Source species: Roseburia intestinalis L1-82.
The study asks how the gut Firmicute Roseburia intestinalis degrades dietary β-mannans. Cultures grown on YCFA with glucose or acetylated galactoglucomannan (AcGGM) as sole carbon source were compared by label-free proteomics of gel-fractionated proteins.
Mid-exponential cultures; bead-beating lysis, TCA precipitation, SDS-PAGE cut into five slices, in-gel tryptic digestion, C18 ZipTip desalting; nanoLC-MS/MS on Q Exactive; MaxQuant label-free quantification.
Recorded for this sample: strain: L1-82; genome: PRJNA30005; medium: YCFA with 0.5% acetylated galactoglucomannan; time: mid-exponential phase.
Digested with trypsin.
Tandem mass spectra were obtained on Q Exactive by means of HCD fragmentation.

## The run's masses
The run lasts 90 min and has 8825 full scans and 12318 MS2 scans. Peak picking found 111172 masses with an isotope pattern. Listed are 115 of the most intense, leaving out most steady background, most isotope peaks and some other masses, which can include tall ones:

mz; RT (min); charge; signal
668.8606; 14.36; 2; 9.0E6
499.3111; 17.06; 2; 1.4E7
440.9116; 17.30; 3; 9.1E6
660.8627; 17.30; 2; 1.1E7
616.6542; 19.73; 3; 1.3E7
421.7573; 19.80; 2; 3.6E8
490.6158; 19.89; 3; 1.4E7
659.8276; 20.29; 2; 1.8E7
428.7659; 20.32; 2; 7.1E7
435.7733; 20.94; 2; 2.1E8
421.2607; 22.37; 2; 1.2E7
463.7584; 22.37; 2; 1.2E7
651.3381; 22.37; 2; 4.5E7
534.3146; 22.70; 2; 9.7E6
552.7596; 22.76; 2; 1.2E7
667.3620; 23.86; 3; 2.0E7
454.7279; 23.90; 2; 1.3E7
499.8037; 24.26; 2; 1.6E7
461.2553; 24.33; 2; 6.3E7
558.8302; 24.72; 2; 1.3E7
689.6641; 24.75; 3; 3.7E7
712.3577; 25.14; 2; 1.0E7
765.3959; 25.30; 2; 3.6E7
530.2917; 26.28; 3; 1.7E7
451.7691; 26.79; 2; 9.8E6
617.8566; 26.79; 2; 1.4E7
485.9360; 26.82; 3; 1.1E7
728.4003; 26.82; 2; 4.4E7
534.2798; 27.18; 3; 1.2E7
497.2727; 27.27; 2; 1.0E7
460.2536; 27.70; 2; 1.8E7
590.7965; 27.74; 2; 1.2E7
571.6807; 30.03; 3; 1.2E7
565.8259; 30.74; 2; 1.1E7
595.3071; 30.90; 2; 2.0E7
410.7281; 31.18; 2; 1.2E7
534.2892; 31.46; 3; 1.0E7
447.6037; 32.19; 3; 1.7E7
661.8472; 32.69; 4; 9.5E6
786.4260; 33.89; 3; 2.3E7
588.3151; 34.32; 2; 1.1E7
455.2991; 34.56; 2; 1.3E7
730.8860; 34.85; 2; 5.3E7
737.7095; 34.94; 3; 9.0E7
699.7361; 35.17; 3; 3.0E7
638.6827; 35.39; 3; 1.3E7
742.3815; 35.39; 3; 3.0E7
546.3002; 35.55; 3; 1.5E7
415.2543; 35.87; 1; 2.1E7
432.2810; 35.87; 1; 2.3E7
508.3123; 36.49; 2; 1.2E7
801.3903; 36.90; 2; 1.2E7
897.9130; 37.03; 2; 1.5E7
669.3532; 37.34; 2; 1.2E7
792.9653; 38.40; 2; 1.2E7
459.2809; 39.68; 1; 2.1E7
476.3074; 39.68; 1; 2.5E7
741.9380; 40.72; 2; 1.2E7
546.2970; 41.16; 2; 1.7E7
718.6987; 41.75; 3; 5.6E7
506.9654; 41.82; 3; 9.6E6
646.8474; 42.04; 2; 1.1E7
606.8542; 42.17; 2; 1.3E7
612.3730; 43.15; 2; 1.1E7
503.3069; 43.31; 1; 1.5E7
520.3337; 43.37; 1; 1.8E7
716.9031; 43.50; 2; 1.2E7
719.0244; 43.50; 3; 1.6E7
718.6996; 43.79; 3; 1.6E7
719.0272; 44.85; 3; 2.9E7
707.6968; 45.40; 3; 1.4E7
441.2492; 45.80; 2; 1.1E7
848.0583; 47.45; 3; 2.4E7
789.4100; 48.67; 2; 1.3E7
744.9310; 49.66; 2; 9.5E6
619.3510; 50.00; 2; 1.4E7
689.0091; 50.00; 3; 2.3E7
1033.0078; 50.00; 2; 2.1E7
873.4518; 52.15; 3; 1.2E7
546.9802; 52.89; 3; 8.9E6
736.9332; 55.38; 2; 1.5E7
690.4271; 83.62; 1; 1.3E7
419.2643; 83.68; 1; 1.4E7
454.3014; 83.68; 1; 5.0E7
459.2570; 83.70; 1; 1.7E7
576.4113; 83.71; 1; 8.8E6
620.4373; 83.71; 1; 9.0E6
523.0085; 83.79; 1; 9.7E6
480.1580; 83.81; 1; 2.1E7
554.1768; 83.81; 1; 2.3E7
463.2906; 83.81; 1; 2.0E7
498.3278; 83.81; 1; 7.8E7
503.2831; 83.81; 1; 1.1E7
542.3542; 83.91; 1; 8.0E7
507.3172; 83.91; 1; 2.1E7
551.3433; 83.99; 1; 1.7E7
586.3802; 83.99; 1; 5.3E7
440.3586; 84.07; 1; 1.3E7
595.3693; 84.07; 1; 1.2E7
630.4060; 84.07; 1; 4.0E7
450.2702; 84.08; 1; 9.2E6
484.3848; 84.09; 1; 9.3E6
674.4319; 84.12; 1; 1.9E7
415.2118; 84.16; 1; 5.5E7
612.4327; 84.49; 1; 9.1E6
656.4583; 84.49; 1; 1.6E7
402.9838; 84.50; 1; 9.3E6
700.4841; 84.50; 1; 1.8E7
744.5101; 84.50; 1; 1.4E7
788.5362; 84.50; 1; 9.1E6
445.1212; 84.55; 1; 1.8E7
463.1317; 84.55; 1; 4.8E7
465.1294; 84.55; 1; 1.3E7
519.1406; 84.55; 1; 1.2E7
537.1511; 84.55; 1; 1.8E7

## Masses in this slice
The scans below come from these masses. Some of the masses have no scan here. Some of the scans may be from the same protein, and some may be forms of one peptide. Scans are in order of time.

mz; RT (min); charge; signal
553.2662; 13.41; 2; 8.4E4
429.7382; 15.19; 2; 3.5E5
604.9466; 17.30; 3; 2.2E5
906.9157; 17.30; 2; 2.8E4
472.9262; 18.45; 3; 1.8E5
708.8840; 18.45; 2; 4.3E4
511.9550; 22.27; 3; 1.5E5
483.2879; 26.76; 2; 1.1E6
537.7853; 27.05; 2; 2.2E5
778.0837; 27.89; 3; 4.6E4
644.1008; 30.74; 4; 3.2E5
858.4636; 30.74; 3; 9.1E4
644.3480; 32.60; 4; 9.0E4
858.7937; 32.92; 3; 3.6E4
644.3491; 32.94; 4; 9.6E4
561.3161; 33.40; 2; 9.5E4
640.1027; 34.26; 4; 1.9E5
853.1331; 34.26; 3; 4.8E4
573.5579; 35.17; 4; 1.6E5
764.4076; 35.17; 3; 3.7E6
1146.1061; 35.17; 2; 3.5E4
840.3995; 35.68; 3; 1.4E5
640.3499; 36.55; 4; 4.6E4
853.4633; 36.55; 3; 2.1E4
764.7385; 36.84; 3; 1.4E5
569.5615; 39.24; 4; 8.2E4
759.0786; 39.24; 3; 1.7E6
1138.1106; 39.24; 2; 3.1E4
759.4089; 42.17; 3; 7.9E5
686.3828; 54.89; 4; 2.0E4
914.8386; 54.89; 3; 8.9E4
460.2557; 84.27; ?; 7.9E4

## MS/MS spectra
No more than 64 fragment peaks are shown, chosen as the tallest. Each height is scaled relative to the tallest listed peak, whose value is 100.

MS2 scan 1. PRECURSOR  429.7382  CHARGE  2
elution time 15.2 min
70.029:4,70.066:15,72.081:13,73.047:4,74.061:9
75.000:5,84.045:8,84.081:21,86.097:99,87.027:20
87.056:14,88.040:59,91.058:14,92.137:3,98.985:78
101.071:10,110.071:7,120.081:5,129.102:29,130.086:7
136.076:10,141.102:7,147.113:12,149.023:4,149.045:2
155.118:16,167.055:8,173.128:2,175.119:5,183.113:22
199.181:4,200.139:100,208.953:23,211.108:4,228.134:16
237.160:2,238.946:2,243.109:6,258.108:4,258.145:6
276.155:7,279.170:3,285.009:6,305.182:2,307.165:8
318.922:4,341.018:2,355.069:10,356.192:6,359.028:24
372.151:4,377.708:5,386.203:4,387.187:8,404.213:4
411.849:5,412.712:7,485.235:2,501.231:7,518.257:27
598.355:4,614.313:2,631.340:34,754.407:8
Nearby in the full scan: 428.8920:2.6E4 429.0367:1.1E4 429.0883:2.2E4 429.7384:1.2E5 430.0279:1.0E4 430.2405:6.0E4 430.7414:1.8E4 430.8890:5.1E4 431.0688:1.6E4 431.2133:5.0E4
Fragment annotation: y1 at 147.113, y2 at 276.155, y3 at 404.213, y4 at 518.257, y5 at 631.340, b2 at 228.134, y1-H2O at 129.102, y1-NH3 at 130.086, y2-H2O at 258.145, y3-H2O at 386.203, y3-NH3 at 387.187, y4-NH3 at 501.231, y5-NH3 at 614.313, y5-H2O²⁺ at 307.165, b2-NH3 at 211.108, a1 at 87.056, a2 at 200.139, int NQ at 243.109, int QE at 258.108, int LNQ at 356.192, int NQE at 372.151, int LNQE at 485.235, Imm-E-H2O at 84.045, Imm-K-NH3 at 84.081, Imm-L/I at 86.097, Imm-Q at 101.071
Sequences that fit:
1) NLLNQEK, probability 99%
Source protein: Hydrolase, NUDIX family (ROSINTL182_07541, C7GCA6)

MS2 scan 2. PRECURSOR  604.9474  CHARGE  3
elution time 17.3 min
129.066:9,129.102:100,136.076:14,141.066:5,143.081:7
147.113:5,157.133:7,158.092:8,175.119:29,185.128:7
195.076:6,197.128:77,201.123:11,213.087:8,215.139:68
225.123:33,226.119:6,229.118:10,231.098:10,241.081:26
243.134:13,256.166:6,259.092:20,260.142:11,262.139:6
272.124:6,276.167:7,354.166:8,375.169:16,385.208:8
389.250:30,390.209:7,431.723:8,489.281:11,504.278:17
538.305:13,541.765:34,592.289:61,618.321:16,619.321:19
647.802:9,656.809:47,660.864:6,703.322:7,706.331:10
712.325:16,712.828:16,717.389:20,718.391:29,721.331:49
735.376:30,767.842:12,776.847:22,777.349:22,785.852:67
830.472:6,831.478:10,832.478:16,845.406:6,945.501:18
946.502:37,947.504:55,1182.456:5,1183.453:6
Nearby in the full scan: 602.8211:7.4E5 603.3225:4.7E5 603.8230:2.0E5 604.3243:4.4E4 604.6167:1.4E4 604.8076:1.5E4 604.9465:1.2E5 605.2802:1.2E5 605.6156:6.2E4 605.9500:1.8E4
Fragment annotation: y1 at 175.119, y2 at 276.167, y3 at 389.250, y4 at 504.278, y6 at 706.331, y7²⁺ at 431.723, y9²⁺ at 541.765, y10²⁺ at 592.289, y11²⁺ at 656.809, y12²⁺ at 721.331, y13²⁺ at 785.852, b2 at 243.134, y1-NH3 at 158.092, y7-NH3 at 845.406, y11-H2O²⁺ at 647.802, y12-H2O²⁺ at 712.325, y13-H2O²⁺ at 776.847, b2-H2O at 225.123, b3-H2O at 354.166, a2 at 215.139, int DL-CO at 201.123, int ET-H2O at 213.087, int DL at 229.118, int ET at 231.098, int EE-H2O at 241.081, int EE at 259.092, Imm-Y at 136.076, y12-H2O²⁺ iso1 at 712.828, y13-H2O²⁺ iso1 at 777.349
Sequences that fit:
1) ELEEETGYRSDDLTR, probability 99%
Source protein: Hydrolase, NUDIX family (ROSINTL182_07541, C7GCA6)

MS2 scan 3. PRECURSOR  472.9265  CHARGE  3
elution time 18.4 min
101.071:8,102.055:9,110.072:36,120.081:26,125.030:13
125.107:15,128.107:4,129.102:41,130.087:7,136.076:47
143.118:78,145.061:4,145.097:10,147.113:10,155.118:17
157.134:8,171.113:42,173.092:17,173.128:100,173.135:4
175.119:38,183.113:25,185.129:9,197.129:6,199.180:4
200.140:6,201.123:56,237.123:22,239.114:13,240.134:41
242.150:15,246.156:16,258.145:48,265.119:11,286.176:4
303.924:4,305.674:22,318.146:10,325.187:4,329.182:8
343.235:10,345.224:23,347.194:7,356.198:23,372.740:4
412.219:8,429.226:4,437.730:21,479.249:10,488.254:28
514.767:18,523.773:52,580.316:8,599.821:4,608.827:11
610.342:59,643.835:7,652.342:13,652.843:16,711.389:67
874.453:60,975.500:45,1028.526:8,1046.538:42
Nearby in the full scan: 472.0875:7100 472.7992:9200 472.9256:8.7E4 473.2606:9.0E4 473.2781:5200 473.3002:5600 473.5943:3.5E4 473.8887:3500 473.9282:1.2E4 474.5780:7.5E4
Fragment annotation: y1 at 175.119, y2 at 246.156, y3 at 345.224, y5 at 610.342, y5²⁺ at 305.674, y6 at 711.389, y6²⁺ at 356.198, y7 at 874.453, y7²⁺ at 437.730, y8 at 975.500, y8²⁺ at 488.254, y9 at 1046.538, y9²⁺ at 523.773, y10²⁺ at 580.316, y11²⁺ at 608.827, y12²⁺ at 652.342, b2 at 201.123, b3 at 258.145, y6-H2O²⁺ at 347.194, y8-H2O²⁺ at 479.249, y9-H2O at 1028.526, y9-H2O²⁺ at 514.767, y11-H2O²⁺ at 599.821, b2-H2O at 183.113, b3-H2O at 240.134, a2 at 173.128, int GI-CO at 143.118, int SG at 145.061, int AT-CO at 145.097, int IA-CO at 157.134, int GI at 171.113, int AT at 173.092, int IA at 185.129, int TY-CO at 237.123, int TH at 239.114, int GIA at 242.150, int TY at 265.119, int IAT at 286.176, int SGIA at 329.182, Imm-Q at 101.071, Imm-H at 110.072, Imm-Y at 136.076, y12²⁺ iso1 at 652.843
Sequences that fit:
1) LSGIATYTHQVAR, probability 99%
Source protein: Probable nicotinate-nucleotide pyrophosphorylase [carboxylating] (nadC, A0AAQ2UAS2)

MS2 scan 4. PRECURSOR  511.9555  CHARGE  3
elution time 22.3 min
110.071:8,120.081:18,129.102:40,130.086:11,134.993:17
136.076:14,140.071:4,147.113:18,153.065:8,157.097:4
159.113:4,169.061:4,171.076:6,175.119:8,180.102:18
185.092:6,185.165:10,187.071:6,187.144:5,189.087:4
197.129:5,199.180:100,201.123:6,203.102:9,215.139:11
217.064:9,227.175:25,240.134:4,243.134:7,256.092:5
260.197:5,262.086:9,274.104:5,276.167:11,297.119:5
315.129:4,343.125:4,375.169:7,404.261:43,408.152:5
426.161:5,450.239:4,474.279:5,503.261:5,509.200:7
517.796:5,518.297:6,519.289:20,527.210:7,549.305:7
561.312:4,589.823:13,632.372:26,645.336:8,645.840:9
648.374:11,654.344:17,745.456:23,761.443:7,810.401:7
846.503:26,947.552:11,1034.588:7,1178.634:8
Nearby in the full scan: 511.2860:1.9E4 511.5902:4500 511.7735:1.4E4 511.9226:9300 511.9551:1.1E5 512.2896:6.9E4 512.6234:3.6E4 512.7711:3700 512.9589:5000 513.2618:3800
Fragment annotation: y1 at 147.113, y3 at 404.261, y4 at 519.289, y5 at 632.372, y6 at 745.456, y7 at 846.503, y8 at 947.552, y8²⁺ at 474.279, y9 at 1034.588, y9²⁺ at 517.796, y10²⁺ at 561.312, y11 at 1178.634, y11²⁺ at 589.823, y12²⁺ at 654.344, b2 at 227.175, y1-H2O at 129.102, y1-NH3 at 130.086, y12-H2O²⁺ at 645.336, a2 at 199.180, int EG-H2O at 169.061, int ST-H2O at 171.076, int TT-H2O at 185.092, int EG at 187.071, int TL-CO at 187.144, int ST at 189.087, int TL-H2O at 197.129, int TT at 203.102, int TL at 215.139, int LE at 243.134, int EGS-H2O at 256.092, int EGS at 274.104, y9²⁺ iso1 at 518.297, y12-H2O²⁺ iso1 at 645.840
Sequences that fit:
1) LLEGSSTTLLDTRK, probability 99%
Source protein: Probable nicotinate-nucleotide pyrophosphorylase [carboxylating] (nadC, A0AAQ2UAS2)

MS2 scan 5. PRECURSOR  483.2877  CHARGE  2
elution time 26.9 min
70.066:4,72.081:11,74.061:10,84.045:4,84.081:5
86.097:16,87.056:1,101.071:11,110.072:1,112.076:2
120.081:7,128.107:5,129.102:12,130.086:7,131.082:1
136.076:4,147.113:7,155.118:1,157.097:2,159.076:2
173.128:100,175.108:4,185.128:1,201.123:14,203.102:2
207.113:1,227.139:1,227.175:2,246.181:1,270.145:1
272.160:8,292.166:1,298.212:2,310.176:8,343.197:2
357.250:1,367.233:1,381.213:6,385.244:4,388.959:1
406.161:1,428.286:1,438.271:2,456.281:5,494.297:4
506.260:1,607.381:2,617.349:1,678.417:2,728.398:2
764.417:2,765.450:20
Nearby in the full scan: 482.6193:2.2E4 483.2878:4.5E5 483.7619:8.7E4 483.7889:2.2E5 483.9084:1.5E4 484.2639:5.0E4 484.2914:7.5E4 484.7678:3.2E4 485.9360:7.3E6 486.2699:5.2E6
Fragment annotation: y1 at 147.113, y2 at 310.176, y3 at 381.213, y4 at 494.297, y5 at 607.381, y6 at 678.417, y7 at 765.450, b2 at 201.123, y1-H2O at 129.102, y1-NH3 at 130.086, y2-H2O at 292.166, b3-H2O at 270.145, a1 at 74.061, a2 at 173.128, int SA-CO at 131.082, int SA at 159.076, int AL at 185.128, int LL at 227.175, int SAL at 272.160, int ALL at 298.212, int SALL at 385.244, Imm-V at 72.081, Imm-K-NH3 at 84.081, Imm-L/I at 86.097, Imm-Y at 136.076
Sequences that fit:
1) TVSALLAYK, probability 99%
Source protein: Hydrolase, NUDIX family (ROSINTL182_07541, C7GCA6)

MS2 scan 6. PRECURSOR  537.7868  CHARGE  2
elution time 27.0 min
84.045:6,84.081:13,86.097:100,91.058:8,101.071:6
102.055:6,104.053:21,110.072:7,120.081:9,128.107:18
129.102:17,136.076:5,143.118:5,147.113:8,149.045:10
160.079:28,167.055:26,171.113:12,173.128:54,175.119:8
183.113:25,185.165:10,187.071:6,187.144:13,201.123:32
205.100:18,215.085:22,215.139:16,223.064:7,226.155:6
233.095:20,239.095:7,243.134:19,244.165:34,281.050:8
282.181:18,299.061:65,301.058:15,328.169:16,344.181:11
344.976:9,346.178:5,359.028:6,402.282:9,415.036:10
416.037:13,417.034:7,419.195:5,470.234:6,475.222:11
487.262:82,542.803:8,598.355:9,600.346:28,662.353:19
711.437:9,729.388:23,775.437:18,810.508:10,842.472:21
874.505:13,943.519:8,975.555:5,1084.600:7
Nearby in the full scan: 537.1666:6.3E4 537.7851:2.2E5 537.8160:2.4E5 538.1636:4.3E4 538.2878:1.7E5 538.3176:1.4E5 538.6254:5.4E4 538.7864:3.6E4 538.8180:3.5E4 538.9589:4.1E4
Fragment annotation: y1 at 175.119, y5 at 487.262, y6 at 600.346, y7 at 729.388, y8 at 842.472, y9 at 943.519, b2 at 233.095, b3 at 346.178, b4 at 475.222, y5-NH3 at 470.234, b2-H2O at 215.085, b3-H2O at 328.169, a2 at 205.100, int IPA at 282.181, int TLE at 344.181, Imm-E-H2O at 84.045, Imm-L/I at 86.097, Imm-E at 102.055, Imm-M at 104.053
Sequences that fit:
1) MTLEIPAGSR, probability 99%
Source protein: Hydrolase, NUDIX family (ROSINTL182_07541, C7GCA6)
Probably co-isolated: VTVLTM(ox)GLPK, 2+, precursor 537.82. Ions: y1 at 147.113, b2 at 201.123, y2 at 244.165, y6 at 662.353, y7 at 775.437, y8 at 874.505, y9 at 975.555

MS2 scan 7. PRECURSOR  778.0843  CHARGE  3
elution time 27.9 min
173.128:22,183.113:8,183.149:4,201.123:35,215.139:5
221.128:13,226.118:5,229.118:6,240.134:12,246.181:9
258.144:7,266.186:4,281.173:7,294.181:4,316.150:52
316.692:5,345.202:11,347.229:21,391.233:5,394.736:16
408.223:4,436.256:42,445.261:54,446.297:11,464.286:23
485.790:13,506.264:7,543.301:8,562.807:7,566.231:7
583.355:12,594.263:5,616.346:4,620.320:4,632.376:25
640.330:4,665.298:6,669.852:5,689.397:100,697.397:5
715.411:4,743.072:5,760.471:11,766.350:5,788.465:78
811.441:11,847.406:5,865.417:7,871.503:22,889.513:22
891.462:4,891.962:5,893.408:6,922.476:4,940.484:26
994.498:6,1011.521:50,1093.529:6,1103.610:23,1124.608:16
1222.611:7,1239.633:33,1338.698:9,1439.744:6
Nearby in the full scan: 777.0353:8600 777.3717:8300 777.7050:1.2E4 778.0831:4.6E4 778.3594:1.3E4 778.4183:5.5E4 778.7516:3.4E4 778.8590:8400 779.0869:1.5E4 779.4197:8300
Fragment annotation: y2 at 246.181, y3 at 347.229, y4 at 446.297, y5 at 583.355, y6 at 697.397, y7 at 811.441, y8 at 940.484, y9 at 1011.521, y9²⁺ at 506.264, y10 at 1124.608, y10²⁺ at 562.807, y11 at 1239.633, y11²⁺ at 620.320, y12 at 1338.698, y12²⁺ at 669.852, y13 at 1439.744, y4-NH3²⁺ at 215.139, y8-H2O at 922.476, y9-NH3 at 994.498, y11-NH3 at 1222.611, int PAG at 226.118, int GVT-H2O at 240.134, int GVT at 258.144, int TVD at 316.150
Sequences that fit:
1) (cam)-MPIAVPAGVTVDIAENNHVTVK, probability 65%
Source protein: Large ribosomal subunit protein uL6 (rplF, A0AAQ2UDQ9), if the peptide is right

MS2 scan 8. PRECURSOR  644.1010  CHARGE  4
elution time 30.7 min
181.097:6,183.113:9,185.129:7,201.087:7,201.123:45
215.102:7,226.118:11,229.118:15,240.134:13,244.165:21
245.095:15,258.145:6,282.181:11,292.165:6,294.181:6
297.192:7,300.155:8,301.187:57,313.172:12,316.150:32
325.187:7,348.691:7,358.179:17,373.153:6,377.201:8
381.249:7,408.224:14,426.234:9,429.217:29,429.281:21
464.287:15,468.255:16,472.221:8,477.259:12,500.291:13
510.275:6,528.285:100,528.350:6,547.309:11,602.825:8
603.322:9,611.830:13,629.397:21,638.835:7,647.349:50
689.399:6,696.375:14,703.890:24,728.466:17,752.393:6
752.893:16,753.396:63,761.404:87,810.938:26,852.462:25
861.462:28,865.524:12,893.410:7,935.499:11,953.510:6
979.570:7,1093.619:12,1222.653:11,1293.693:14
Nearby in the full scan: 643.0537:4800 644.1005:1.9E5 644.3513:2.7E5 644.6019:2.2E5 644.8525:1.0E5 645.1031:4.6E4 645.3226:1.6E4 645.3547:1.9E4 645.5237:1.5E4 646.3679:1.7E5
Fragment annotation: y2 at 244.165, y3 at 301.187, y4 at 429.281, y5 at 528.350, y6 at 629.397, y7 at 728.466, y8 at 865.524, y9 at 979.570, y10 at 1093.619, y10²⁺ at 547.309, y11 at 1222.653, y11²⁺ at 611.830, y11³⁺ at 408.224, y12 at 1293.693, y12²⁺ at 647.349, y13²⁺ at 703.890, y14²⁺ at 761.404, y15²⁺ at 810.938, y16²⁺ at 861.462, b2 at 245.095, b3 at 358.179, b4 at 429.217, b5 at 528.285, b7 at 696.375, b8 at 753.396, b9 at 852.462, b10 at 953.510, y11-H2O²⁺ at 602.825, y11-NH3²⁺ at 603.322, y12-NH3²⁺ at 638.835, y14-H2O²⁺ at 752.393, y14-NH3²⁺ at 752.893, b2-CH4SO at 181.097, b3-CH4SO at 294.181, b5-CH4SO at 464.287, b5-H2O at 510.275, b8-CH4SO at 689.399, b10-H2O at 935.499, a5 at 500.291, int VT-H2O at 183.113, int IA at 185.129, int AE at 201.087, int VT at 201.123, int VD at 215.102, int PAG at 226.118, int DI at 229.118, int GVT-H2O at 240.134, int GVT at 258.145, int PIA at 282.181, int DIA at 300.155, int TVD at 316.150, int VPAG at 325.187, int PIAV at 381.249, int PAGVT at 426.234
Sequences that fit:
1) M(ox)PIAVPAGVTVDIAENNHVTVKGPK, probability 98%
Source protein: Large ribosomal subunit protein uL6 (rplF, A0AAQ2UDQ9)

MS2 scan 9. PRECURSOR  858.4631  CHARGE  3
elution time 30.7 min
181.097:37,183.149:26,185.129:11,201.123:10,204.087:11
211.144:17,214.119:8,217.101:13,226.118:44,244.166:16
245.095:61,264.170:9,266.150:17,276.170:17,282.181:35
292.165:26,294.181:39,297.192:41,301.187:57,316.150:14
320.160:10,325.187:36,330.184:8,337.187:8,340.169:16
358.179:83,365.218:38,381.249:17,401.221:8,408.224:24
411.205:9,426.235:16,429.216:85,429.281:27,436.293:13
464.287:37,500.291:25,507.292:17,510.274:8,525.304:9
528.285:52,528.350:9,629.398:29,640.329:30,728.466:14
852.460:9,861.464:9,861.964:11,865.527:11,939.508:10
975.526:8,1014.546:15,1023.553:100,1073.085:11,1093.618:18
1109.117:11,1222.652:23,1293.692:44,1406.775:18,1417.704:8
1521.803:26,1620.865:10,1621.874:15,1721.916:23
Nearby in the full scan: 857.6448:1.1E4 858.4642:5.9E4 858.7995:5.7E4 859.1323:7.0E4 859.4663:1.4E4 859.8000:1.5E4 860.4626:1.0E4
The same neutral mass as scan 8, at another charge and at about the same time. Recurring here: that scan's y5, y6, y7, y8, y10, y11, y12 and y16²⁺.
Fragment annotation: y2 at 244.166, y3 at 301.187, y4 at 429.281, y5 at 528.350, y6 at 629.398, y7 at 728.466, y8 at 865.527, y10 at 1093.618, y11 at 1222.652, y12 at 1293.692, y13 at 1406.775, y14 at 1521.803, y15 at 1620.865, y16 at 1721.916, y16²⁺ at 861.464, y18²⁺ at 939.508, y20²⁺ at 1023.553, y21²⁺ at 1073.085, b2 at 245.095, b3 at 358.179, b4 at 429.216, b5 at 528.285, b9 at 852.460, y20-H2O²⁺ at 1014.546, b2-CH4SO at 181.097, b3-CH4SO at 294.181, b3-H2O at 340.169, b4-CH4SO at 365.218, b4-H2O at 411.205, b5-CH4SO at 464.287, b5-H2O at 510.274, a2 at 217.101, a3 at 330.184, a4 at 401.221, a5 at 500.291, int PI-CO at 183.149, int IA at 185.129, int VT at 201.123, int PI at 211.144, int PAG at 226.118, int PIA at 282.181, int TVD at 316.150, int VPAG at 325.187, int PIAV at 381.249, int PAGVT at 426.235, int PAGVTV at 525.304, y16²⁺ iso1 at 861.964, y15 iso1 at 1621.874
Sequences that fit:
1) M(ox)PIAVPAGVTVDIAENNHVTVKGPK, probability 99%
Source protein: Large ribosomal subunit protein uL6 (rplF, A0AAQ2UDQ9)

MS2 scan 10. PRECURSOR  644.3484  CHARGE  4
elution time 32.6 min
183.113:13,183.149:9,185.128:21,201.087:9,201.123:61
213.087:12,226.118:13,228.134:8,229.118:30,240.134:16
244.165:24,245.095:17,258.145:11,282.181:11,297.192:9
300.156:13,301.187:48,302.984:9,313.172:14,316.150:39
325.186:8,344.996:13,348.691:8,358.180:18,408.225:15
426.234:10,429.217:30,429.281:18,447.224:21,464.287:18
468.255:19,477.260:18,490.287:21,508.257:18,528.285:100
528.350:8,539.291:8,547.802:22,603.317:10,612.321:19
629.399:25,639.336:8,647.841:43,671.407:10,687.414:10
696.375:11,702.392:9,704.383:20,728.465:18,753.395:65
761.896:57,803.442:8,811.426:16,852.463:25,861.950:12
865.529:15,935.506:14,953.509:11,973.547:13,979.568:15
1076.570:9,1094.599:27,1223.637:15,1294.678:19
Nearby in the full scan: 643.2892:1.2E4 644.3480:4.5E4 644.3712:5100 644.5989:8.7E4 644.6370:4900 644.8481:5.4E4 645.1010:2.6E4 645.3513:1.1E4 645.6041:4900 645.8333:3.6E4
Against scan 8, the neutral mass is about 0.99 Da heavier. The peaks in common include that scan's y2, y3, y4, y5, y6, y7, y8 and y9. Moved by the same mass, divided by the ion's charge: scan 8's y10 to 1094.599, y10²⁺ to 547.802, y11 to 1223.637, y11²⁺ to 612.321, y12 to 1294.678.
Fragment annotation: y2 at 244.165, y3 at 301.187, y4 at 429.281, y5 at 528.350, y6 at 629.399, y7 at 728.465, y8 at 865.529, y9 at 979.568, y9²⁺ at 490.287, y10 at 1094.599, y10²⁺ at 547.802, y11 at 1223.637, y11²⁺ at 612.321, y12 at 1294.678, y12²⁺ at 647.841, y13²⁺ at 704.383, y14²⁺ at 761.896, y15²⁺ at 811.426, y16²⁺ at 861.950, b2 at 245.095, b3 at 358.180, b4 at 429.217, b5 at 528.285, b7 at 696.375, b8 at 753.395, b9 at 852.463, b10 at 953.509, y10-NH3²⁺ at 539.291, y11-H2O²⁺ at 603.317, b5-CH4SO at 464.287, b10-H2O at 935.506, int VT-H2O at 183.113, int IA at 185.128, int AE at 201.087, int VT at 201.123, int PAG at 226.118, int AGV at 228.134, int DI at 229.118, int GVT-H2O at 240.134, int GVT at 258.145, int PIA at 282.181, int DIA at 300.156, int TVD at 316.150, int VPAG at 325.186, int PAGVT at 426.234
Sequences that fit:
1) M(ox)PIAVPAGVTVDIAEN(deam)NHVTVKGPK, probability 98%
Source protein: Large ribosomal subunit protein uL6 (rplF, A0AAQ2UDQ9)

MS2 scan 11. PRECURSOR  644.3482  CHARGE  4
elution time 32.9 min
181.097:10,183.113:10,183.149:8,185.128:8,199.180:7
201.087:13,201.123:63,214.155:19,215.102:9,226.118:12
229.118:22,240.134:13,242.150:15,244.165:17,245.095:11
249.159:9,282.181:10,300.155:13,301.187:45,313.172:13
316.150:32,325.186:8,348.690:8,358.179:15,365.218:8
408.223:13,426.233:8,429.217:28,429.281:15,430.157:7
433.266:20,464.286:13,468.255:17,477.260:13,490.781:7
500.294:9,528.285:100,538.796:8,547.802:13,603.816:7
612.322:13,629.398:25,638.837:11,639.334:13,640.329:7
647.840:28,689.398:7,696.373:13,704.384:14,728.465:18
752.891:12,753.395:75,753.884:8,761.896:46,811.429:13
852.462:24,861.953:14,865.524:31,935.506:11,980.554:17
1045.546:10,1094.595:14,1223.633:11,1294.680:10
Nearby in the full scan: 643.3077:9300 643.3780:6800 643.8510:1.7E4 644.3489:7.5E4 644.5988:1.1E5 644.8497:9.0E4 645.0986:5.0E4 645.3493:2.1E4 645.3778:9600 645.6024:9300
Same precursor as scan 10 and at about the same time. A modification may sit on another residue here, which would move the fragments between the two sites. Recurring here: scan 10's y11, y11²⁺, y12, y12²⁺, y13²⁺, y14²⁺, y15²⁺ and y16²⁺.
Fragment annotation: y2 at 244.165, y3 at 301.187, y4 at 429.281, y6 at 629.398, y7 at 728.465, y8 at 865.524, y8²⁺ at 433.266, y9 at 980.554, y9²⁺ at 490.781, y10 at 1094.595, y10²⁺ at 547.802, y11 at 1223.633, y11²⁺ at 612.322, y12 at 1294.680, y12²⁺ at 647.840, y13²⁺ at 704.384, y14²⁺ at 761.896, y15²⁺ at 811.429, y16²⁺ at 861.953, b2 at 245.095, b3 at 358.179, b4 at 429.217, b5 at 528.285, b7 at 696.373, b8 at 753.395, b9 at 852.462, y10-H2O²⁺ at 538.796, y12-H2O²⁺ at 638.837, y14-H2O²⁺ at 752.891, b2-CH4SO at 181.097, b4-CH4SO at 365.218, b5-CH4SO at 464.286, b8-CH4SO at 689.398, b10-H2O at 935.506, int VT-H2O at 183.113, int IA at 185.128, int AE at 201.087, int VT at 201.123, int VD at 215.102, int PAG at 226.118, int DI at 229.118, int PIA at 282.181, int DIA at 300.155, int TVD at 316.150, int VPAG at 325.186, int PAGVT at 426.233, int AENN(deam) at 430.157, y12-H2O²⁺ iso1 at 639.334
Sequences that fit:
1) M(ox)PIAVPAGVTVDIAENN(deam)HVTVKGPK, probability 98%
Source protein: Large ribosomal subunit protein uL6 (rplF, A0AAQ2UDQ9)

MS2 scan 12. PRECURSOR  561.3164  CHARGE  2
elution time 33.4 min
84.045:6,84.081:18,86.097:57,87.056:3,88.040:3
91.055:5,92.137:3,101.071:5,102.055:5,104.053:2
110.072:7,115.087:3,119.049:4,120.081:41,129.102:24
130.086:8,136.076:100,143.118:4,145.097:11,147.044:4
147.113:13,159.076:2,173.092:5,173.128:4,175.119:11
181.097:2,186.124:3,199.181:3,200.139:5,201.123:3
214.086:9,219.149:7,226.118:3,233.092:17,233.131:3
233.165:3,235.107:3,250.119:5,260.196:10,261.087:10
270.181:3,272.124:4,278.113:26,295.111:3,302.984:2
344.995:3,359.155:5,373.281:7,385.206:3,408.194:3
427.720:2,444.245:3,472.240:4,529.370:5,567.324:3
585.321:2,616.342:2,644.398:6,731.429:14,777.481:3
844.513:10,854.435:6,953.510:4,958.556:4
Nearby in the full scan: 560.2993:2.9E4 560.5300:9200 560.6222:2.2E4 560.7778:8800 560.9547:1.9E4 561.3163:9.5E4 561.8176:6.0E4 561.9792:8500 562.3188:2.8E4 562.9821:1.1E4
Fragment annotation: y1 at 147.113, y2 at 260.196, y3 at 373.281, y5 at 529.370, y6 at 644.398, y7 at 731.429, y8 at 844.513, y9 at 958.556, b2 at 278.113, y1-H2O at 129.102, y1-NH3 at 130.086, b2-NH3 at 261.087, a2 at 250.119, int LS-CO at 173.128, int LS at 201.123, int GVL at 270.181, int DGV at 272.124, int SDGV at 359.155, int DGVL at 385.206, Imm-K-NH3 at 84.081, Imm-L/I at 86.097, Imm-N at 87.056, Imm-D at 88.040, Imm-Y at 136.076
Sequences that fit:
1) YNLSDGVLLK, probability 99%
Source protein: Probable nicotinate-nucleotide pyrophosphorylase [carboxylating] (nadC, A0AAQ2UAS2)

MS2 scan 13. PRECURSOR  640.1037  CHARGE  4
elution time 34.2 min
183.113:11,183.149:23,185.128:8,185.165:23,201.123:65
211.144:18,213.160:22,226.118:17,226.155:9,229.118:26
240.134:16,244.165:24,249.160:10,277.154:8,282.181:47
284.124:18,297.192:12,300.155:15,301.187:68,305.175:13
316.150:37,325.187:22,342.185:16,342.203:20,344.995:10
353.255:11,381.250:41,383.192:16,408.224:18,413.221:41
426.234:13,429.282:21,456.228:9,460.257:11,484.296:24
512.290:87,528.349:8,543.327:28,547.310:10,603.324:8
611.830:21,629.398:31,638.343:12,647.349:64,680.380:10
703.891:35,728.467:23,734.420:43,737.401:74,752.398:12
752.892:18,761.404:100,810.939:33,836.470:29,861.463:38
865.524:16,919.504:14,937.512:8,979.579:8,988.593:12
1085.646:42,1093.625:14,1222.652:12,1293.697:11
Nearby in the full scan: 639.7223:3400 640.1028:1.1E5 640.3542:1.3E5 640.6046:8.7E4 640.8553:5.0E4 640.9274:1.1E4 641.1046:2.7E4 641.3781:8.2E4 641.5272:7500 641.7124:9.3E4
Relative to scan 9, the neutral mass is about 15.98 Da lighter. Recurring here: that scan's y4, y5, y6, y7, y8, y11, y12 and y16²⁺. Moved by the same mass: that scan's b5 to 512.290, b9 to 836.470.
Fragment annotation: y2 at 244.165, y3 at 301.187, y4 at 429.282, y5 at 528.349, y6 at 629.398, y7 at 728.467, y8 at 865.524, y10²⁺ at 547.310, y11 at 1222.652, y11²⁺ at 611.830, y11³⁺ at 408.224, y12 at 1293.697, y12²⁺ at 647.349, y13²⁺ at 703.891, y14²⁺ at 761.404, y15²⁺ at 810.939, y16²⁺ at 861.463, b3 at 342.185, b4 at 413.221, b5 at 512.290, b7 at 680.380, b8 at 737.401, b9 at 836.470, b10 at 937.512, y2-H2O at 226.155, y12-H2O²⁺ at 638.343, y14-H2O²⁺ at 752.398, y14-NH3²⁺ at 752.892, b10-H2O at 919.504, a5 at 484.296, int VT-H2O at 183.113, int PI-CO at 183.149, int IA at 185.128, int VT at 201.123, int PI at 211.144, int PAG at 226.118, int DI at 229.118, int PIA at 282.181, int DIA at 300.155, int TVD at 316.150, int VPAG at 325.187, int PIAV at 381.250, int PAGVT at 426.234
Sequences that fit:
1) MPIAVPAGVTVDIAENNHVTVKGPK, probability 99%
Source protein: Large ribosomal subunit protein uL6 (rplF, A0AAQ2UDQ9)

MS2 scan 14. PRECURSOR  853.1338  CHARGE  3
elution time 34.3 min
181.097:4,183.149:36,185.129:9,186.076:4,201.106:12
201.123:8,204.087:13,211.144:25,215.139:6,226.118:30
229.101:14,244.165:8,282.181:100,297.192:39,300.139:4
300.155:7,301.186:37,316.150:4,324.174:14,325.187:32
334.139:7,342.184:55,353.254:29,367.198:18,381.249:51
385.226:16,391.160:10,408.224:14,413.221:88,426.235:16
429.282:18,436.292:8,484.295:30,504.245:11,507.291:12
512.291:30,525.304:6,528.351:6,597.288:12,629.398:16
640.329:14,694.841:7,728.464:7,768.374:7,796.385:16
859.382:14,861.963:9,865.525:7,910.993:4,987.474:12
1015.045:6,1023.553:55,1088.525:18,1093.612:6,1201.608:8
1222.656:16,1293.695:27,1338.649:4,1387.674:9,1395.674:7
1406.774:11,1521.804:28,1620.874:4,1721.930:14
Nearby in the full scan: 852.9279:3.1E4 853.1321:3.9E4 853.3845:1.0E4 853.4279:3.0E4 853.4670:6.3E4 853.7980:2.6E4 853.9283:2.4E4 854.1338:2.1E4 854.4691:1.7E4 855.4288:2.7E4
The same neutral mass as scan 13, in a different charge state and at about the same time. The peaks in common include scan 13's y3, y4, y5, y6, y7, y8, y11 and y12.
Fragment annotation: y2 at 244.165, y3 at 301.186, y4 at 429.282, y5 at 528.351, y6 at 629.398, y7 at 728.464, y8 at 865.525, y10 at 1093.612, y11 at 1222.656, y12 at 1293.695, y13 at 1406.774, y14 at 1521.804, y15 at 1620.874, y16 at 1721.930, y17²⁺ at 910.993, y20²⁺ at 1023.553, b2 at 229.101, b3 at 342.184, b4 at 413.221, b5 at 512.291, y20-NH3²⁺ at 1015.045, b3-H2O at 324.174, a2 at 201.106, a4 at 385.226, a5 at 484.295, int PI-CO at 183.149, int IA at 185.129, int VT at 201.123, int PI at 211.144, int PAG at 226.118, int PIA at 282.181, int DIA at 300.155, int TVD at 316.150, int VPAG at 325.187, int PIAV at 381.249, int PAGVT at 426.235, int PAGVTV at 525.304
Sequences that fit:
1) MPIAVPAGVTVDIAENNHVTVKGPK, probability 99%
Source protein: Large ribosomal subunit protein uL6 (rplF, A0AAQ2UDQ9)

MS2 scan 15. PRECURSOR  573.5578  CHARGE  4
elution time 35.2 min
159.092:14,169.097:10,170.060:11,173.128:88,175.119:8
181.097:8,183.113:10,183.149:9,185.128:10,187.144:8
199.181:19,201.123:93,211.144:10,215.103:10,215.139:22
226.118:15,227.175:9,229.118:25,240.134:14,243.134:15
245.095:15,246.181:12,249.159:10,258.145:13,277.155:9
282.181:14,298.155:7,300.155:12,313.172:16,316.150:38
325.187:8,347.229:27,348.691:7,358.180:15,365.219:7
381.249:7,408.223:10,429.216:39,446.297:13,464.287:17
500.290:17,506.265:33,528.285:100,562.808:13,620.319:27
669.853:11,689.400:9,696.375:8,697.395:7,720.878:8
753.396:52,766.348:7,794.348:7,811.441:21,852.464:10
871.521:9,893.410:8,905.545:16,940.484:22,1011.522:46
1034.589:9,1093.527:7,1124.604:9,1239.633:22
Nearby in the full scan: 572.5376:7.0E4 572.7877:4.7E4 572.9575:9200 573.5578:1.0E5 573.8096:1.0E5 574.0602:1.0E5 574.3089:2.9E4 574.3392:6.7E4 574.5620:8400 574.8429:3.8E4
Compared with scan 9, this peptide measures about 282.17 Da lighter. Recurring here: that scan's b2, b3, b4, b5 and b9. Moved by the same mass: scan 9's y5 to 246.181 (y2 here), y6 to 347.229 (y3 here), y7 to 446.297 (y4 here), y10 to 811.441 (y7 here), y11 to 940.484 (y8 here).
Fragment annotation: y2 at 246.181, y3 at 347.229, y4 at 446.297, y6 at 697.395, y7 at 811.441, y8 at 940.484, y9 at 1011.522, y9²⁺ at 506.265, y10 at 1124.604, y10²⁺ at 562.808, y11 at 1239.633, y11²⁺ at 620.319, y12²⁺ at 669.853, b2 at 245.095, b3 at 358.180, b4 at 429.216, b5 at 528.285, b7 at 696.375, b8 at 753.396, b9 at 852.464, y4-NH3²⁺ at 215.139, b2-CH4SO at 181.097, b4-CH4SO at 365.219, b5-CH4SO at 464.287, b8-CH4SO at 689.400, a5 at 500.290, int PA at 169.097, int VT-CO at 173.128, int VT-H2O at 183.113, int PI-CO at 183.149, int IA at 185.128, int VT at 201.123, int PI at 211.144, int VD at 215.103, int PAG at 226.118, int DI at 229.118, int GVT-H2O at 240.134, int GVT at 258.145, int PIA at 282.181, int DIA at 300.155, int TVD at 316.150, int VPAG at 325.187, int PIAV at 381.249
Sequences that fit:
1) M(ox)PIAVPAGVTVDIAENNHVTVK, probability 99%
Source protein: Large ribosomal subunit protein uL6 (rplF, A0AAQ2UDQ9)

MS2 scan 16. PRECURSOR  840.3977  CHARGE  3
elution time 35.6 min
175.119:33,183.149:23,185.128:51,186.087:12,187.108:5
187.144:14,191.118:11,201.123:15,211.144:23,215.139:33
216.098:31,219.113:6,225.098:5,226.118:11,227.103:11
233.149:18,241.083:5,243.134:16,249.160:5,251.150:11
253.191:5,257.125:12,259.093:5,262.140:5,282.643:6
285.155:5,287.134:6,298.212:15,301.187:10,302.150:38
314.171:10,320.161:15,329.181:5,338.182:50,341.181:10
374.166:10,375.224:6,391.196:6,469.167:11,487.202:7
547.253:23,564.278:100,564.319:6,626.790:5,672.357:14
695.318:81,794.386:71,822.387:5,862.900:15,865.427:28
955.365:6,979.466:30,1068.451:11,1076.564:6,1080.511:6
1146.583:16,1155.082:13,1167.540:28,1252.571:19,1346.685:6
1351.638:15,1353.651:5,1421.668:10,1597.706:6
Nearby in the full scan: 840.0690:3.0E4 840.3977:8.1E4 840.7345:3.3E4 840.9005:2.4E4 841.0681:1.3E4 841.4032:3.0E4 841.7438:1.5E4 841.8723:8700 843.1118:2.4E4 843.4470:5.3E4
Fragment annotation: y1 at 175.119, y2 at 338.182, y4 at 564.278, y4²⁺ at 282.643, y5 at 695.318, y6 at 794.386, y7 at 865.427, y8 at 979.466, y9 at 1080.511, y10 at 1167.540, y14 at 1597.706, b2 at 185.128, b3 at 298.212, b11 at 1252.571, b11²⁺ at 626.790, b12 at 1351.638, b16²⁺ at 862.900, y4-NH3 at 547.253, int NA at 186.087, int VS at 187.108, int LE-CO at 215.139, int TN at 216.098, int HS at 225.098, int PE at 227.103, int EE-H2O at 241.083, int LE at 243.134, int IH at 251.150, int EE at 259.093, int NAV at 285.155, int TNA at 287.134, int ALE at 314.171, int STNA at 374.166, int HSED at 469.167, int LEED at 487.202
Sequences that fit:
1) LALEEDIHSEDVSTNAVMPEYR with an M+1 precursor, probability 99%
Source protein: Probable nicotinate-nucleotide pyrophosphorylase [carboxylating] (nadC, A0AAQ2UAS2)

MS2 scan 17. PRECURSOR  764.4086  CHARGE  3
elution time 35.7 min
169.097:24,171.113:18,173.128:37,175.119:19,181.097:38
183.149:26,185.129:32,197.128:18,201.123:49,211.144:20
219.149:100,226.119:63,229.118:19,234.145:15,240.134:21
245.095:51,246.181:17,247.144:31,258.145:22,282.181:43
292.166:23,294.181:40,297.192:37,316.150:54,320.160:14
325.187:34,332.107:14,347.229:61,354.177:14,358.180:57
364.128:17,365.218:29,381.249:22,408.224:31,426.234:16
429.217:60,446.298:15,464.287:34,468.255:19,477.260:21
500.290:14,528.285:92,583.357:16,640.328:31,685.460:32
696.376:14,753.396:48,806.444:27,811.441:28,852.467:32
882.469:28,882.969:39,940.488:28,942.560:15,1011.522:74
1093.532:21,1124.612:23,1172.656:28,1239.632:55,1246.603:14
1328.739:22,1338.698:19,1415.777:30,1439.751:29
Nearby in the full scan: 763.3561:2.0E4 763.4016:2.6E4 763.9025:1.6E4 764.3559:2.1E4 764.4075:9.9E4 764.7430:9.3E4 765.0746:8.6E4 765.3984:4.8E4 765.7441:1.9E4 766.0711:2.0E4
The same neutral mass as scan 15, at another charge. Shared peaks include that scan's y2, y3, y4, y7, y8, y9, y10 and y11.
Fragment annotation: y2 at 246.181, y3 at 347.229, y4 at 446.298, y5 at 583.357, y7 at 811.441, y8 at 940.488, y9 at 1011.522, y10 at 1124.612, y11 at 1239.632, y12 at 1338.698, y13 at 1439.751, y17²⁺ at 882.469, b2 at 245.095, b3 at 358.180, b4 at 429.217, b5 at 528.285, b7 at 696.376, b8 at 753.396, b9 at 852.467, b2-CH4SO at 181.097, b3-CH4SO at 294.181, b4-CH4SO at 365.218, b5-CH4SO at 464.287, a5 at 500.290, int PAG at 226.119, int GVT-H2O at 240.134, int GVT at 258.145, int PIA at 282.181, int TVD at 316.150, int VPAG at 325.187, int PIAV at 381.249, int PAGVT at 426.234, y17²⁺ iso1 at 882.969
Sequences that fit:
1) M(ox)PIAVPAGVTVDIAENNHVTVK, probability 99%
Source protein: Large ribosomal subunit protein uL6 (rplF, A0AAQ2UDQ9)

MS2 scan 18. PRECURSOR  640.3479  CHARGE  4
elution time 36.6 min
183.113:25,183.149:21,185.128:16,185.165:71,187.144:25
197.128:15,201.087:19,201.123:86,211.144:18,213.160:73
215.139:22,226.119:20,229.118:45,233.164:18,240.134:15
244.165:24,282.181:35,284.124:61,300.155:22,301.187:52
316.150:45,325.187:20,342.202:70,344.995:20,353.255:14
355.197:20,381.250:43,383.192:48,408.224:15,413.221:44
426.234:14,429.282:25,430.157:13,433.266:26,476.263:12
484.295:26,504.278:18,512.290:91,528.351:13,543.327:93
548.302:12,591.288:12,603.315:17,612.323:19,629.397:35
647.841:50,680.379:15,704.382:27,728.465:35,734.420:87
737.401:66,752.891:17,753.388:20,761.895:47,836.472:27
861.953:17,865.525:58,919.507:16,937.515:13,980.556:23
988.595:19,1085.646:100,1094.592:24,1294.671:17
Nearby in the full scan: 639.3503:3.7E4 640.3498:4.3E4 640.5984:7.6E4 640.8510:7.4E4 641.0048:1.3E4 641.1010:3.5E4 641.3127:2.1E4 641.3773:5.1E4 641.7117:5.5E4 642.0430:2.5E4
Against scan 13, the neutral mass is about 0.98 Da heavier. Recurring here: scan 13's b10, y2, y3, y4, y5, y6, y7 and y8. Moved by the same mass, divided by the ion's charge: scan 13's y11²⁺ to 612.323, y12 to 1294.671, y12²⁺ to 647.841, y13²⁺ to 704.382, y14²⁺ to 761.895.
Fragment annotation: y2 at 244.165, y3 at 301.187, y4 at 429.282, y5 at 528.351, y6 at 629.397, y7 at 728.465, y8 at 865.525, y8²⁺ at 433.266, y9 at 980.556, y10 at 1094.592, y11²⁺ at 612.323, y12 at 1294.671, y12²⁺ at 647.841, y13²⁺ at 704.382, y14²⁺ at 761.895, y16²⁺ at 861.953, b4 at 413.221, b5 at 512.290, b7 at 680.379, b8 at 737.401, b9 at 836.472, b10 at 937.515, y11-H2O²⁺ at 603.315, y14-H2O²⁺ at 752.891, b10-H2O at 919.507, a5 at 484.295, int PAG at 226.119, int PIA at 282.181, int DIA at 300.155, int TVD at 316.150, int VPAG at 325.187, int PIAV at 381.250, int PAGVT at 426.234, int AENN(deam) at 430.157, y14-H2O²⁺ iso1 at 753.388
Sequences that fit:
1) MPIAVPAGVTVDIAENN(deam)HVTVKGPK, probability 90%
2) MPIAVPAGVTVDIAEN(deam)NHVTVKGPK, probability 5%
Source protein: Large ribosomal subunit protein uL6 (rplF, A0AAQ2UDQ9)

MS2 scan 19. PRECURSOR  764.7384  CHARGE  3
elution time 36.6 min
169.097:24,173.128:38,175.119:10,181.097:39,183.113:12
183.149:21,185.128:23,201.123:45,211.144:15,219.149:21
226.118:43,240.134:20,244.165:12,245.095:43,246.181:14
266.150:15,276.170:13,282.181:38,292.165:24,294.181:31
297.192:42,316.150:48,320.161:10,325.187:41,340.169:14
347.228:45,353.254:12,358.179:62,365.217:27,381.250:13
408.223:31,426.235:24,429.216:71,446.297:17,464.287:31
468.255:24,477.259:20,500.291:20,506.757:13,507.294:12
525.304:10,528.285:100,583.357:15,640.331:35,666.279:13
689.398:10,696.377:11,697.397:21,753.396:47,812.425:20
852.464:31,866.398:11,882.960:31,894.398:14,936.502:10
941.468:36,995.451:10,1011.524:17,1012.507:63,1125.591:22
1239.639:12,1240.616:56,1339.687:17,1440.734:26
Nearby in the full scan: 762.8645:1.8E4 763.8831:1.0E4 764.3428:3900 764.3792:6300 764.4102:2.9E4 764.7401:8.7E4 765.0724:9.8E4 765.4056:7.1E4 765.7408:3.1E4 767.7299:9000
Relative to scan 17, this peptide measures about 0.99 Da heavier. Shared peaks include scan 17's b5, b7, b8, b9, y2, y3, y4 and y5. Shifted by that mass: that scan's y7 to 812.425, y8 to 941.468, y9 to 1012.507, y10 to 1125.591, y11 to 1240.616.
Fragment annotation: y2 at 246.181, y3 at 347.228, y4 at 446.297, y5 at 583.357, y6 at 697.397, y7 at 812.425, y8 at 941.468, y9 at 1012.507, y9²⁺ at 506.757, y10 at 1125.591, y11 at 1240.616, y12 at 1339.687, y13 at 1440.734, y17²⁺ at 882.960, b2 at 245.095, b3 at 358.179, b4 at 429.216, b5 at 528.285, b7 at 696.377, b8 at 753.396, b9 at 852.464, b2-CH4SO at 181.097, b3-CH4SO at 294.181, b3-H2O at 340.169, b4-CH4SO at 365.217, b5-CH4SO at 464.287, b8-CH4SO at 689.398, a5 at 500.291, int PA at 169.097, int VT-CO at 173.128, int VT-H2O at 183.113, int PI-CO at 183.149, int IA at 185.128, int VT at 201.123, int PI at 211.144, int PAG at 226.118, int PIA at 282.181, int TVD at 316.150, int VPAG at 325.187, int PIAV at 381.250, int PAGVT at 426.235, int PAGVTV at 525.304
Sequences that fit:
1) M(ox)PIAVPAGVTVDIAEN(deam)NHVTVK, probability 90%
2) M(ox)PIAVPAGVTVDIAENN(deam)HVTVK, probability 5%
Source protein: Large ribosomal subunit protein uL6 (rplF, A0AAQ2UDQ9)

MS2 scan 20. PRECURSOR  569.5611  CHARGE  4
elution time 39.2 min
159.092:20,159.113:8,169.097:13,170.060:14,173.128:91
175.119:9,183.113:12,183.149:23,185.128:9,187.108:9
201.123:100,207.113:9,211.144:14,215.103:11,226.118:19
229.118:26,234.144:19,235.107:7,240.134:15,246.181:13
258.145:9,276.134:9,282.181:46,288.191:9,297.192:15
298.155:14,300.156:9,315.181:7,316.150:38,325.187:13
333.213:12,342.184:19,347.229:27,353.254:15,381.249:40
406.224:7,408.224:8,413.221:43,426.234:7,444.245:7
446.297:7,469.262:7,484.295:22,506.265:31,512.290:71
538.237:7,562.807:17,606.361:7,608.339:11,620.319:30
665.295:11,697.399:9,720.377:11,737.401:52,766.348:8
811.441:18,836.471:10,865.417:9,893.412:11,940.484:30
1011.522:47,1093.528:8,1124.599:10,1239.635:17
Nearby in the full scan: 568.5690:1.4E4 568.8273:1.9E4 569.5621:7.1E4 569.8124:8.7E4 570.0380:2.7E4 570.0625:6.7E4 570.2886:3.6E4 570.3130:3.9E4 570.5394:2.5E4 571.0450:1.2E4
Compared with scan 15, the neutral mass is about 15.99 Da lighter. The peaks in common include scan 15's y7, y8, y9, y9²⁺, y10, y10²⁺, y11 and y11²⁺. Moved by the same mass: that scan's b3 to 342.184, b4 to 413.221, b5 to 512.290, b8 to 737.401, b9 to 836.471.
Fragment annotation: y2 at 246.181, y3 at 347.229, y4 at 446.297, y6 at 697.399, y7 at 811.441, y7²⁺ at 406.224, y8 at 940.484, y9 at 1011.522, y9²⁺ at 506.265, y10 at 1124.599, y10²⁺ at 562.807, y11 at 1239.635, y11²⁺ at 620.319, y13²⁺ at 720.377, b3 at 342.184, b4 at 413.221, b5 at 512.290, b8 at 737.401, b9 at 836.471, a5 at 484.295, int PAG at 226.118, int GVT-H2O at 240.134, int GVT at 258.145, int PIA at 282.181, int DIA at 300.156, int TVD at 316.150, int VPAG at 325.187, int PIAV at 381.249, int PAGVT at 426.234
Sequences that fit:
1) MPIAVPAGVTVDIAENNHVTVK, probability 99%
Source protein: Large ribosomal subunit protein uL6 (rplF, A0AAQ2UDQ9)

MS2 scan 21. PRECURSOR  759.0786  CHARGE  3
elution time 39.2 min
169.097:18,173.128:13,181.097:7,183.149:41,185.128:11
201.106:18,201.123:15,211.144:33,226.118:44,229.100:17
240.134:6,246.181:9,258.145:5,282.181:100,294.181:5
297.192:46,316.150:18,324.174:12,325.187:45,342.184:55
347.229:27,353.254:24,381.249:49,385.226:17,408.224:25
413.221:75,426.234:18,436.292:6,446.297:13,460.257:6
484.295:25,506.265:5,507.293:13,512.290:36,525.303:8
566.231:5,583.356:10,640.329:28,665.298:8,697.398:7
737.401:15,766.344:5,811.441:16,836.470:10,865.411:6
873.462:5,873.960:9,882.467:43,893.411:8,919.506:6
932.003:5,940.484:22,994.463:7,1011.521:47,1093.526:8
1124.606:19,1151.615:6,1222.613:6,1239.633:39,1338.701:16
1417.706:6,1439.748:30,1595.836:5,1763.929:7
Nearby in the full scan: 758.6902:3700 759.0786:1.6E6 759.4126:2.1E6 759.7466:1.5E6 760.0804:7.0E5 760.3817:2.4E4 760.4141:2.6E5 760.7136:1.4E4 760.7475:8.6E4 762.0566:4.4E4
Same neutral mass as scan 20, at another charge and at about the same time. The peaks in common include that scan's y4, y6, y7, y8, y9, y9²⁺, y10 and y11.
Fragment annotation: y2 at 246.181, y3 at 347.229, y4 at 446.297, y5 at 583.356, y6 at 697.398, y7 at 811.441, y8 at 940.484, y9 at 1011.521, y9²⁺ at 506.265, y10 at 1124.606, y11 at 1239.633, y12 at 1338.701, y13 at 1439.748, y15 at 1595.836, y17 at 1763.929, y17²⁺ at 882.467, y18²⁺ at 932.003, b2 at 229.100, b3 at 342.184, b4 at 413.221, b5 at 512.290, b8 at 737.401, b9 at 836.470, b12 at 1151.615, y11-NH3 at 1222.613, y17-H2O²⁺ at 873.462, y17-NH3²⁺ at 873.960, b3-H2O at 324.174, b10-H2O at 919.506, a2 at 201.106, a4 at 385.226, a5 at 484.295, int PA at 169.097, int VT-CO at 173.128, int PI-CO at 183.149, int IA at 185.128, int VT at 201.123, int PI at 211.144, int PAG at 226.118, int GVT-H2O at 240.134, int GVT at 258.145, int PIA at 282.181, int TVD at 316.150, int VPAG at 325.187, int PIAV at 381.249, int PAGVT at 426.234, int PAGVTV at 525.303
Sequences that fit:
1) MPIAVPAGVTVDIAENNHVTVK, probability 99%
Source protein: Large ribosomal subunit protein uL6 (rplF, A0AAQ2UDQ9)

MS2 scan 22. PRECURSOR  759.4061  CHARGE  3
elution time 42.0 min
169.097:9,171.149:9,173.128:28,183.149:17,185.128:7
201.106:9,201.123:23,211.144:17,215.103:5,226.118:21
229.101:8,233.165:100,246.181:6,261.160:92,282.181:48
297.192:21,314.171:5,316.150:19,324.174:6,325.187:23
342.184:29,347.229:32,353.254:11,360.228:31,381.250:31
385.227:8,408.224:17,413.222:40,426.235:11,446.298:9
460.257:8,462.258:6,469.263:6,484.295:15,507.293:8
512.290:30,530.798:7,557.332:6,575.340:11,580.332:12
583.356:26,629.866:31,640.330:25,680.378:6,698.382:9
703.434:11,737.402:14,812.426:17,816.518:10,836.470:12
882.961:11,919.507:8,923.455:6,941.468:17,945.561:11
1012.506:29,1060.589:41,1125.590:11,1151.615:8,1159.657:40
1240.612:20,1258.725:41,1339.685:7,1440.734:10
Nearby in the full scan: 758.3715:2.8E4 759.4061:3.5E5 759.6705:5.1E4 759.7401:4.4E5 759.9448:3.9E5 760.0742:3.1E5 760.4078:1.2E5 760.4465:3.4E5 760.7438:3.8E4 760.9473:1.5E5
Relative to scan 20, this peptide measures about 0.98 Da heavier. Shared peaks include scan 20's b3, b4, b5, b8, b9, y2, y3 and y4. Moved by the same mass: that scan's y6 to 698.382, y7 to 812.426, y8 to 941.468, y9 to 1012.506, y10 to 1125.590.
Fragment annotation: y2 at 246.181, y3 at 347.229, y4 at 446.298, y5 at 583.356, y6 at 698.382, y7 at 812.426, y8 at 941.468, y9 at 1012.506, y10 at 1125.590, y11 at 1240.612, y12 at 1339.685, y13 at 1440.734, y17²⁺ at 882.961, b2 at 229.101, b3 at 342.184, b4 at 413.222, b5 at 512.290, b7 at 680.378, b8 at 737.402, b9 at 836.470, b12 at 1151.615, y8-H2O at 923.455, b3-H2O at 324.174, b10-H2O at 919.507, a2 at 201.106, a4 at 385.227, a5 at 484.295, int PAG at 226.118, int PIA at 282.181, int IAE at 314.171, int TVD at 316.150, int VPAG at 325.187, int PIAV at 381.250, int PAGVT at 426.235
Sequences that fit:
1) MPIAVPAGVTVDIAENN(deam)HVTVK, probability 95%
Source protein: Large ribosomal subunit protein uL6 (rplF, A0AAQ2UDQ9)

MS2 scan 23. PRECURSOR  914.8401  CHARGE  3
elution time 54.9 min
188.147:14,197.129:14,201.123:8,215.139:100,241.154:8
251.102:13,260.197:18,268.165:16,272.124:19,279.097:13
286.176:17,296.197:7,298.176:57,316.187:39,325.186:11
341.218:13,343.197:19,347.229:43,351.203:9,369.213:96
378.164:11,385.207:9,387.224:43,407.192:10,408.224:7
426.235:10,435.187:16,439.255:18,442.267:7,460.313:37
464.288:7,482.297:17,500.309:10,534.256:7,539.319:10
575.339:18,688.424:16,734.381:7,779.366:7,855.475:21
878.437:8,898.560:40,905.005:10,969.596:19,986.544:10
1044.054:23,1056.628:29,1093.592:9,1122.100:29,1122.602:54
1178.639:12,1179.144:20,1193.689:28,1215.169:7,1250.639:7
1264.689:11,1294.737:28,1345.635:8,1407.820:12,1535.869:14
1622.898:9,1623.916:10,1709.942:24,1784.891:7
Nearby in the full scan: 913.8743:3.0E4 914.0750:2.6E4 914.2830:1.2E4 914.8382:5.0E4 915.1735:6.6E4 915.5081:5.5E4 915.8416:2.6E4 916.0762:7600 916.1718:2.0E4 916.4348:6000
Fragment annotation: y2 at 260.197, y3 at 347.229, y4 at 460.313, y5 at 575.339, y6 at 688.424, y8 at 898.560, y9 at 969.596, y10 at 1056.628, y11 at 1193.689, y12 at 1294.737, y13 at 1407.820, y15 at 1535.869, y16 at 1622.898, y17 at 1709.942, y17²⁺ at 855.475, y18²⁺ at 905.005, y19²⁺ at 986.544, y20²⁺ at 1044.054, y21²⁺ at 1093.592, y22²⁺ at 1122.100, y23²⁺ at 1178.639, y25²⁺ at 1264.689, b2 at 215.139, b3 at 316.187, b4 at 387.224, b5 at 500.309, b2-H2O at 197.129, b3-H2O at 298.176, b4-H2O at 369.213, b5-H2O at 482.297, b6-H2O at 539.319, int IS at 201.123, int DY-CO at 251.102, int ITA-H2O at 268.165, int GVD at 272.124, int DY at 279.097, int ITA at 286.176, int ALGV at 341.218, int TALG at 343.197, int VDY at 378.164, int LGVD at 385.207, int GVDY at 435.187, int PILD at 439.255, y22²⁺ iso1 at 1122.602, y23²⁺ iso1 at 1179.144
Sequences that fit:
1) TITALGVDYVSSGALTHSAPILDISLK, probability 99%
Source protein: Probable nicotinate-nucleotide pyrophosphorylase [carboxylating] (nadC, A0AAQ2UAS2)

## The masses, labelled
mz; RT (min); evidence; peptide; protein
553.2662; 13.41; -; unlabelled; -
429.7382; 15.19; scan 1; NLLNQEK; Hydrolase, NUDIX family (C7GCA6)
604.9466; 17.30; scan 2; ELEEETGYRSDDLTR; Hydrolase, NUDIX family (C7GCA6)
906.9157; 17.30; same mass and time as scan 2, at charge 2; ELEEETGYRSDDLTR; Hydrolase, NUDIX family (C7GCA6)
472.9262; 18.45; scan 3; LSGIATYTHQVAR; nadC
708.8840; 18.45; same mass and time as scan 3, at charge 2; LSGIATYTHQVAR; nadC
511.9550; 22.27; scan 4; LLEGSSTTLLDTRK; nadC
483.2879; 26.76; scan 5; TVSALLAYK; Hydrolase, NUDIX family (C7GCA6)
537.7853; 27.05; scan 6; MTLEIPAGSR; Hydrolase, NUDIX family (C7GCA6)
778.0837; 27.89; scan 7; (cam)-MPIAVPAGVTVDIAENNHVTVK (uncertain); rplF, if the peptide is right
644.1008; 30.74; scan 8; M(ox)PIAVPAGVTVDIAENNHVTVKGPK; rplF
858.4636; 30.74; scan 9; M(ox)PIAVPAGVTVDIAENNHVTVKGPK; rplF
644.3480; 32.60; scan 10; M(ox)PIAVPAGVTVDIAEN(deam)NHVTVKGPK; rplF
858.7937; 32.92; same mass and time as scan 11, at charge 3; M(ox)PIAVPAGVTVDIAENN(deam)HVTVKGPK; rplF
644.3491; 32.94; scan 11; M(ox)PIAVPAGVTVDIAENN(deam)HVTVKGPK; rplF
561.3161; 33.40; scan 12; YNLSDGVLLK; nadC
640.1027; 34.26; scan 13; MPIAVPAGVTVDIAENNHVTVKGPK; rplF
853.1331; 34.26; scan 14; MPIAVPAGVTVDIAENNHVTVKGPK; rplF
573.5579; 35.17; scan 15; M(ox)PIAVPAGVTVDIAENNHVTVK; rplF
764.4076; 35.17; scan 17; M(ox)PIAVPAGVTVDIAENNHVTVK; rplF
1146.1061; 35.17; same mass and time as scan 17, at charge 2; M(ox)PIAVPAGVTVDIAENNHVTVK; rplF
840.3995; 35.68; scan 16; LALEEDIHSEDVSTNAVMPEYR with an M+1 precursor; nadC
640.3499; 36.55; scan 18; MPIAVPAGVTVDIAENN(deam)HVTVKGPK (site uncertain); rplF
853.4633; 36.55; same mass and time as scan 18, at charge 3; MPIAVPAGVTVDIAENN(deam)HVTVKGPK (site uncertain); rplF
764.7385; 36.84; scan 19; M(ox)PIAVPAGVTVDIAEN(deam)NHVTVK (site uncertain); rplF
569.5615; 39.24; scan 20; MPIAVPAGVTVDIAENNHVTVK; rplF
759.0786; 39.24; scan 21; MPIAVPAGVTVDIAENNHVTVK; rplF
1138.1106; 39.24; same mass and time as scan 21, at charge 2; MPIAVPAGVTVDIAENNHVTVK; rplF
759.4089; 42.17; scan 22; MPIAVPAGVTVDIAENN(deam)HVTVK; rplF
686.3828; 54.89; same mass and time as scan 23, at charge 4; TITALGVDYVSSGALTHSAPILDISLK; nadC
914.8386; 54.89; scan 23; TITALGVDYVSSGALTHSAPILDISLK; nadC
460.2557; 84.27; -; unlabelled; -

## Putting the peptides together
- Scans 1, 2, 5 and 6: 4 peptides of Hydrolase, NUDIX family (ROSINTL182_07541, C7GCA6). These scans cover residues 100-109, 123-137 and 197-212 of its 214 residues.
- Scans 3, 4, 12, 16 and 23: 5 peptides of Probable nicotinate-nucleotide pyrophosphorylase [carboxylating] (nadC, A0AAQ2UAS2). These scans cover residues 18-39, 119-145, 168-177 and 261-287 of its 296 residues.
- Scans 8, 9, 10, 11, 13, 14, 15, 17, 18, 19, 20, 21 and 22: 2 peptides of Large ribosomal subunit protein uL6 (rplF, A0AAQ2UDQ9). These scans cover residues 7-31 of its 179 residues. Scan 7 may belong here too.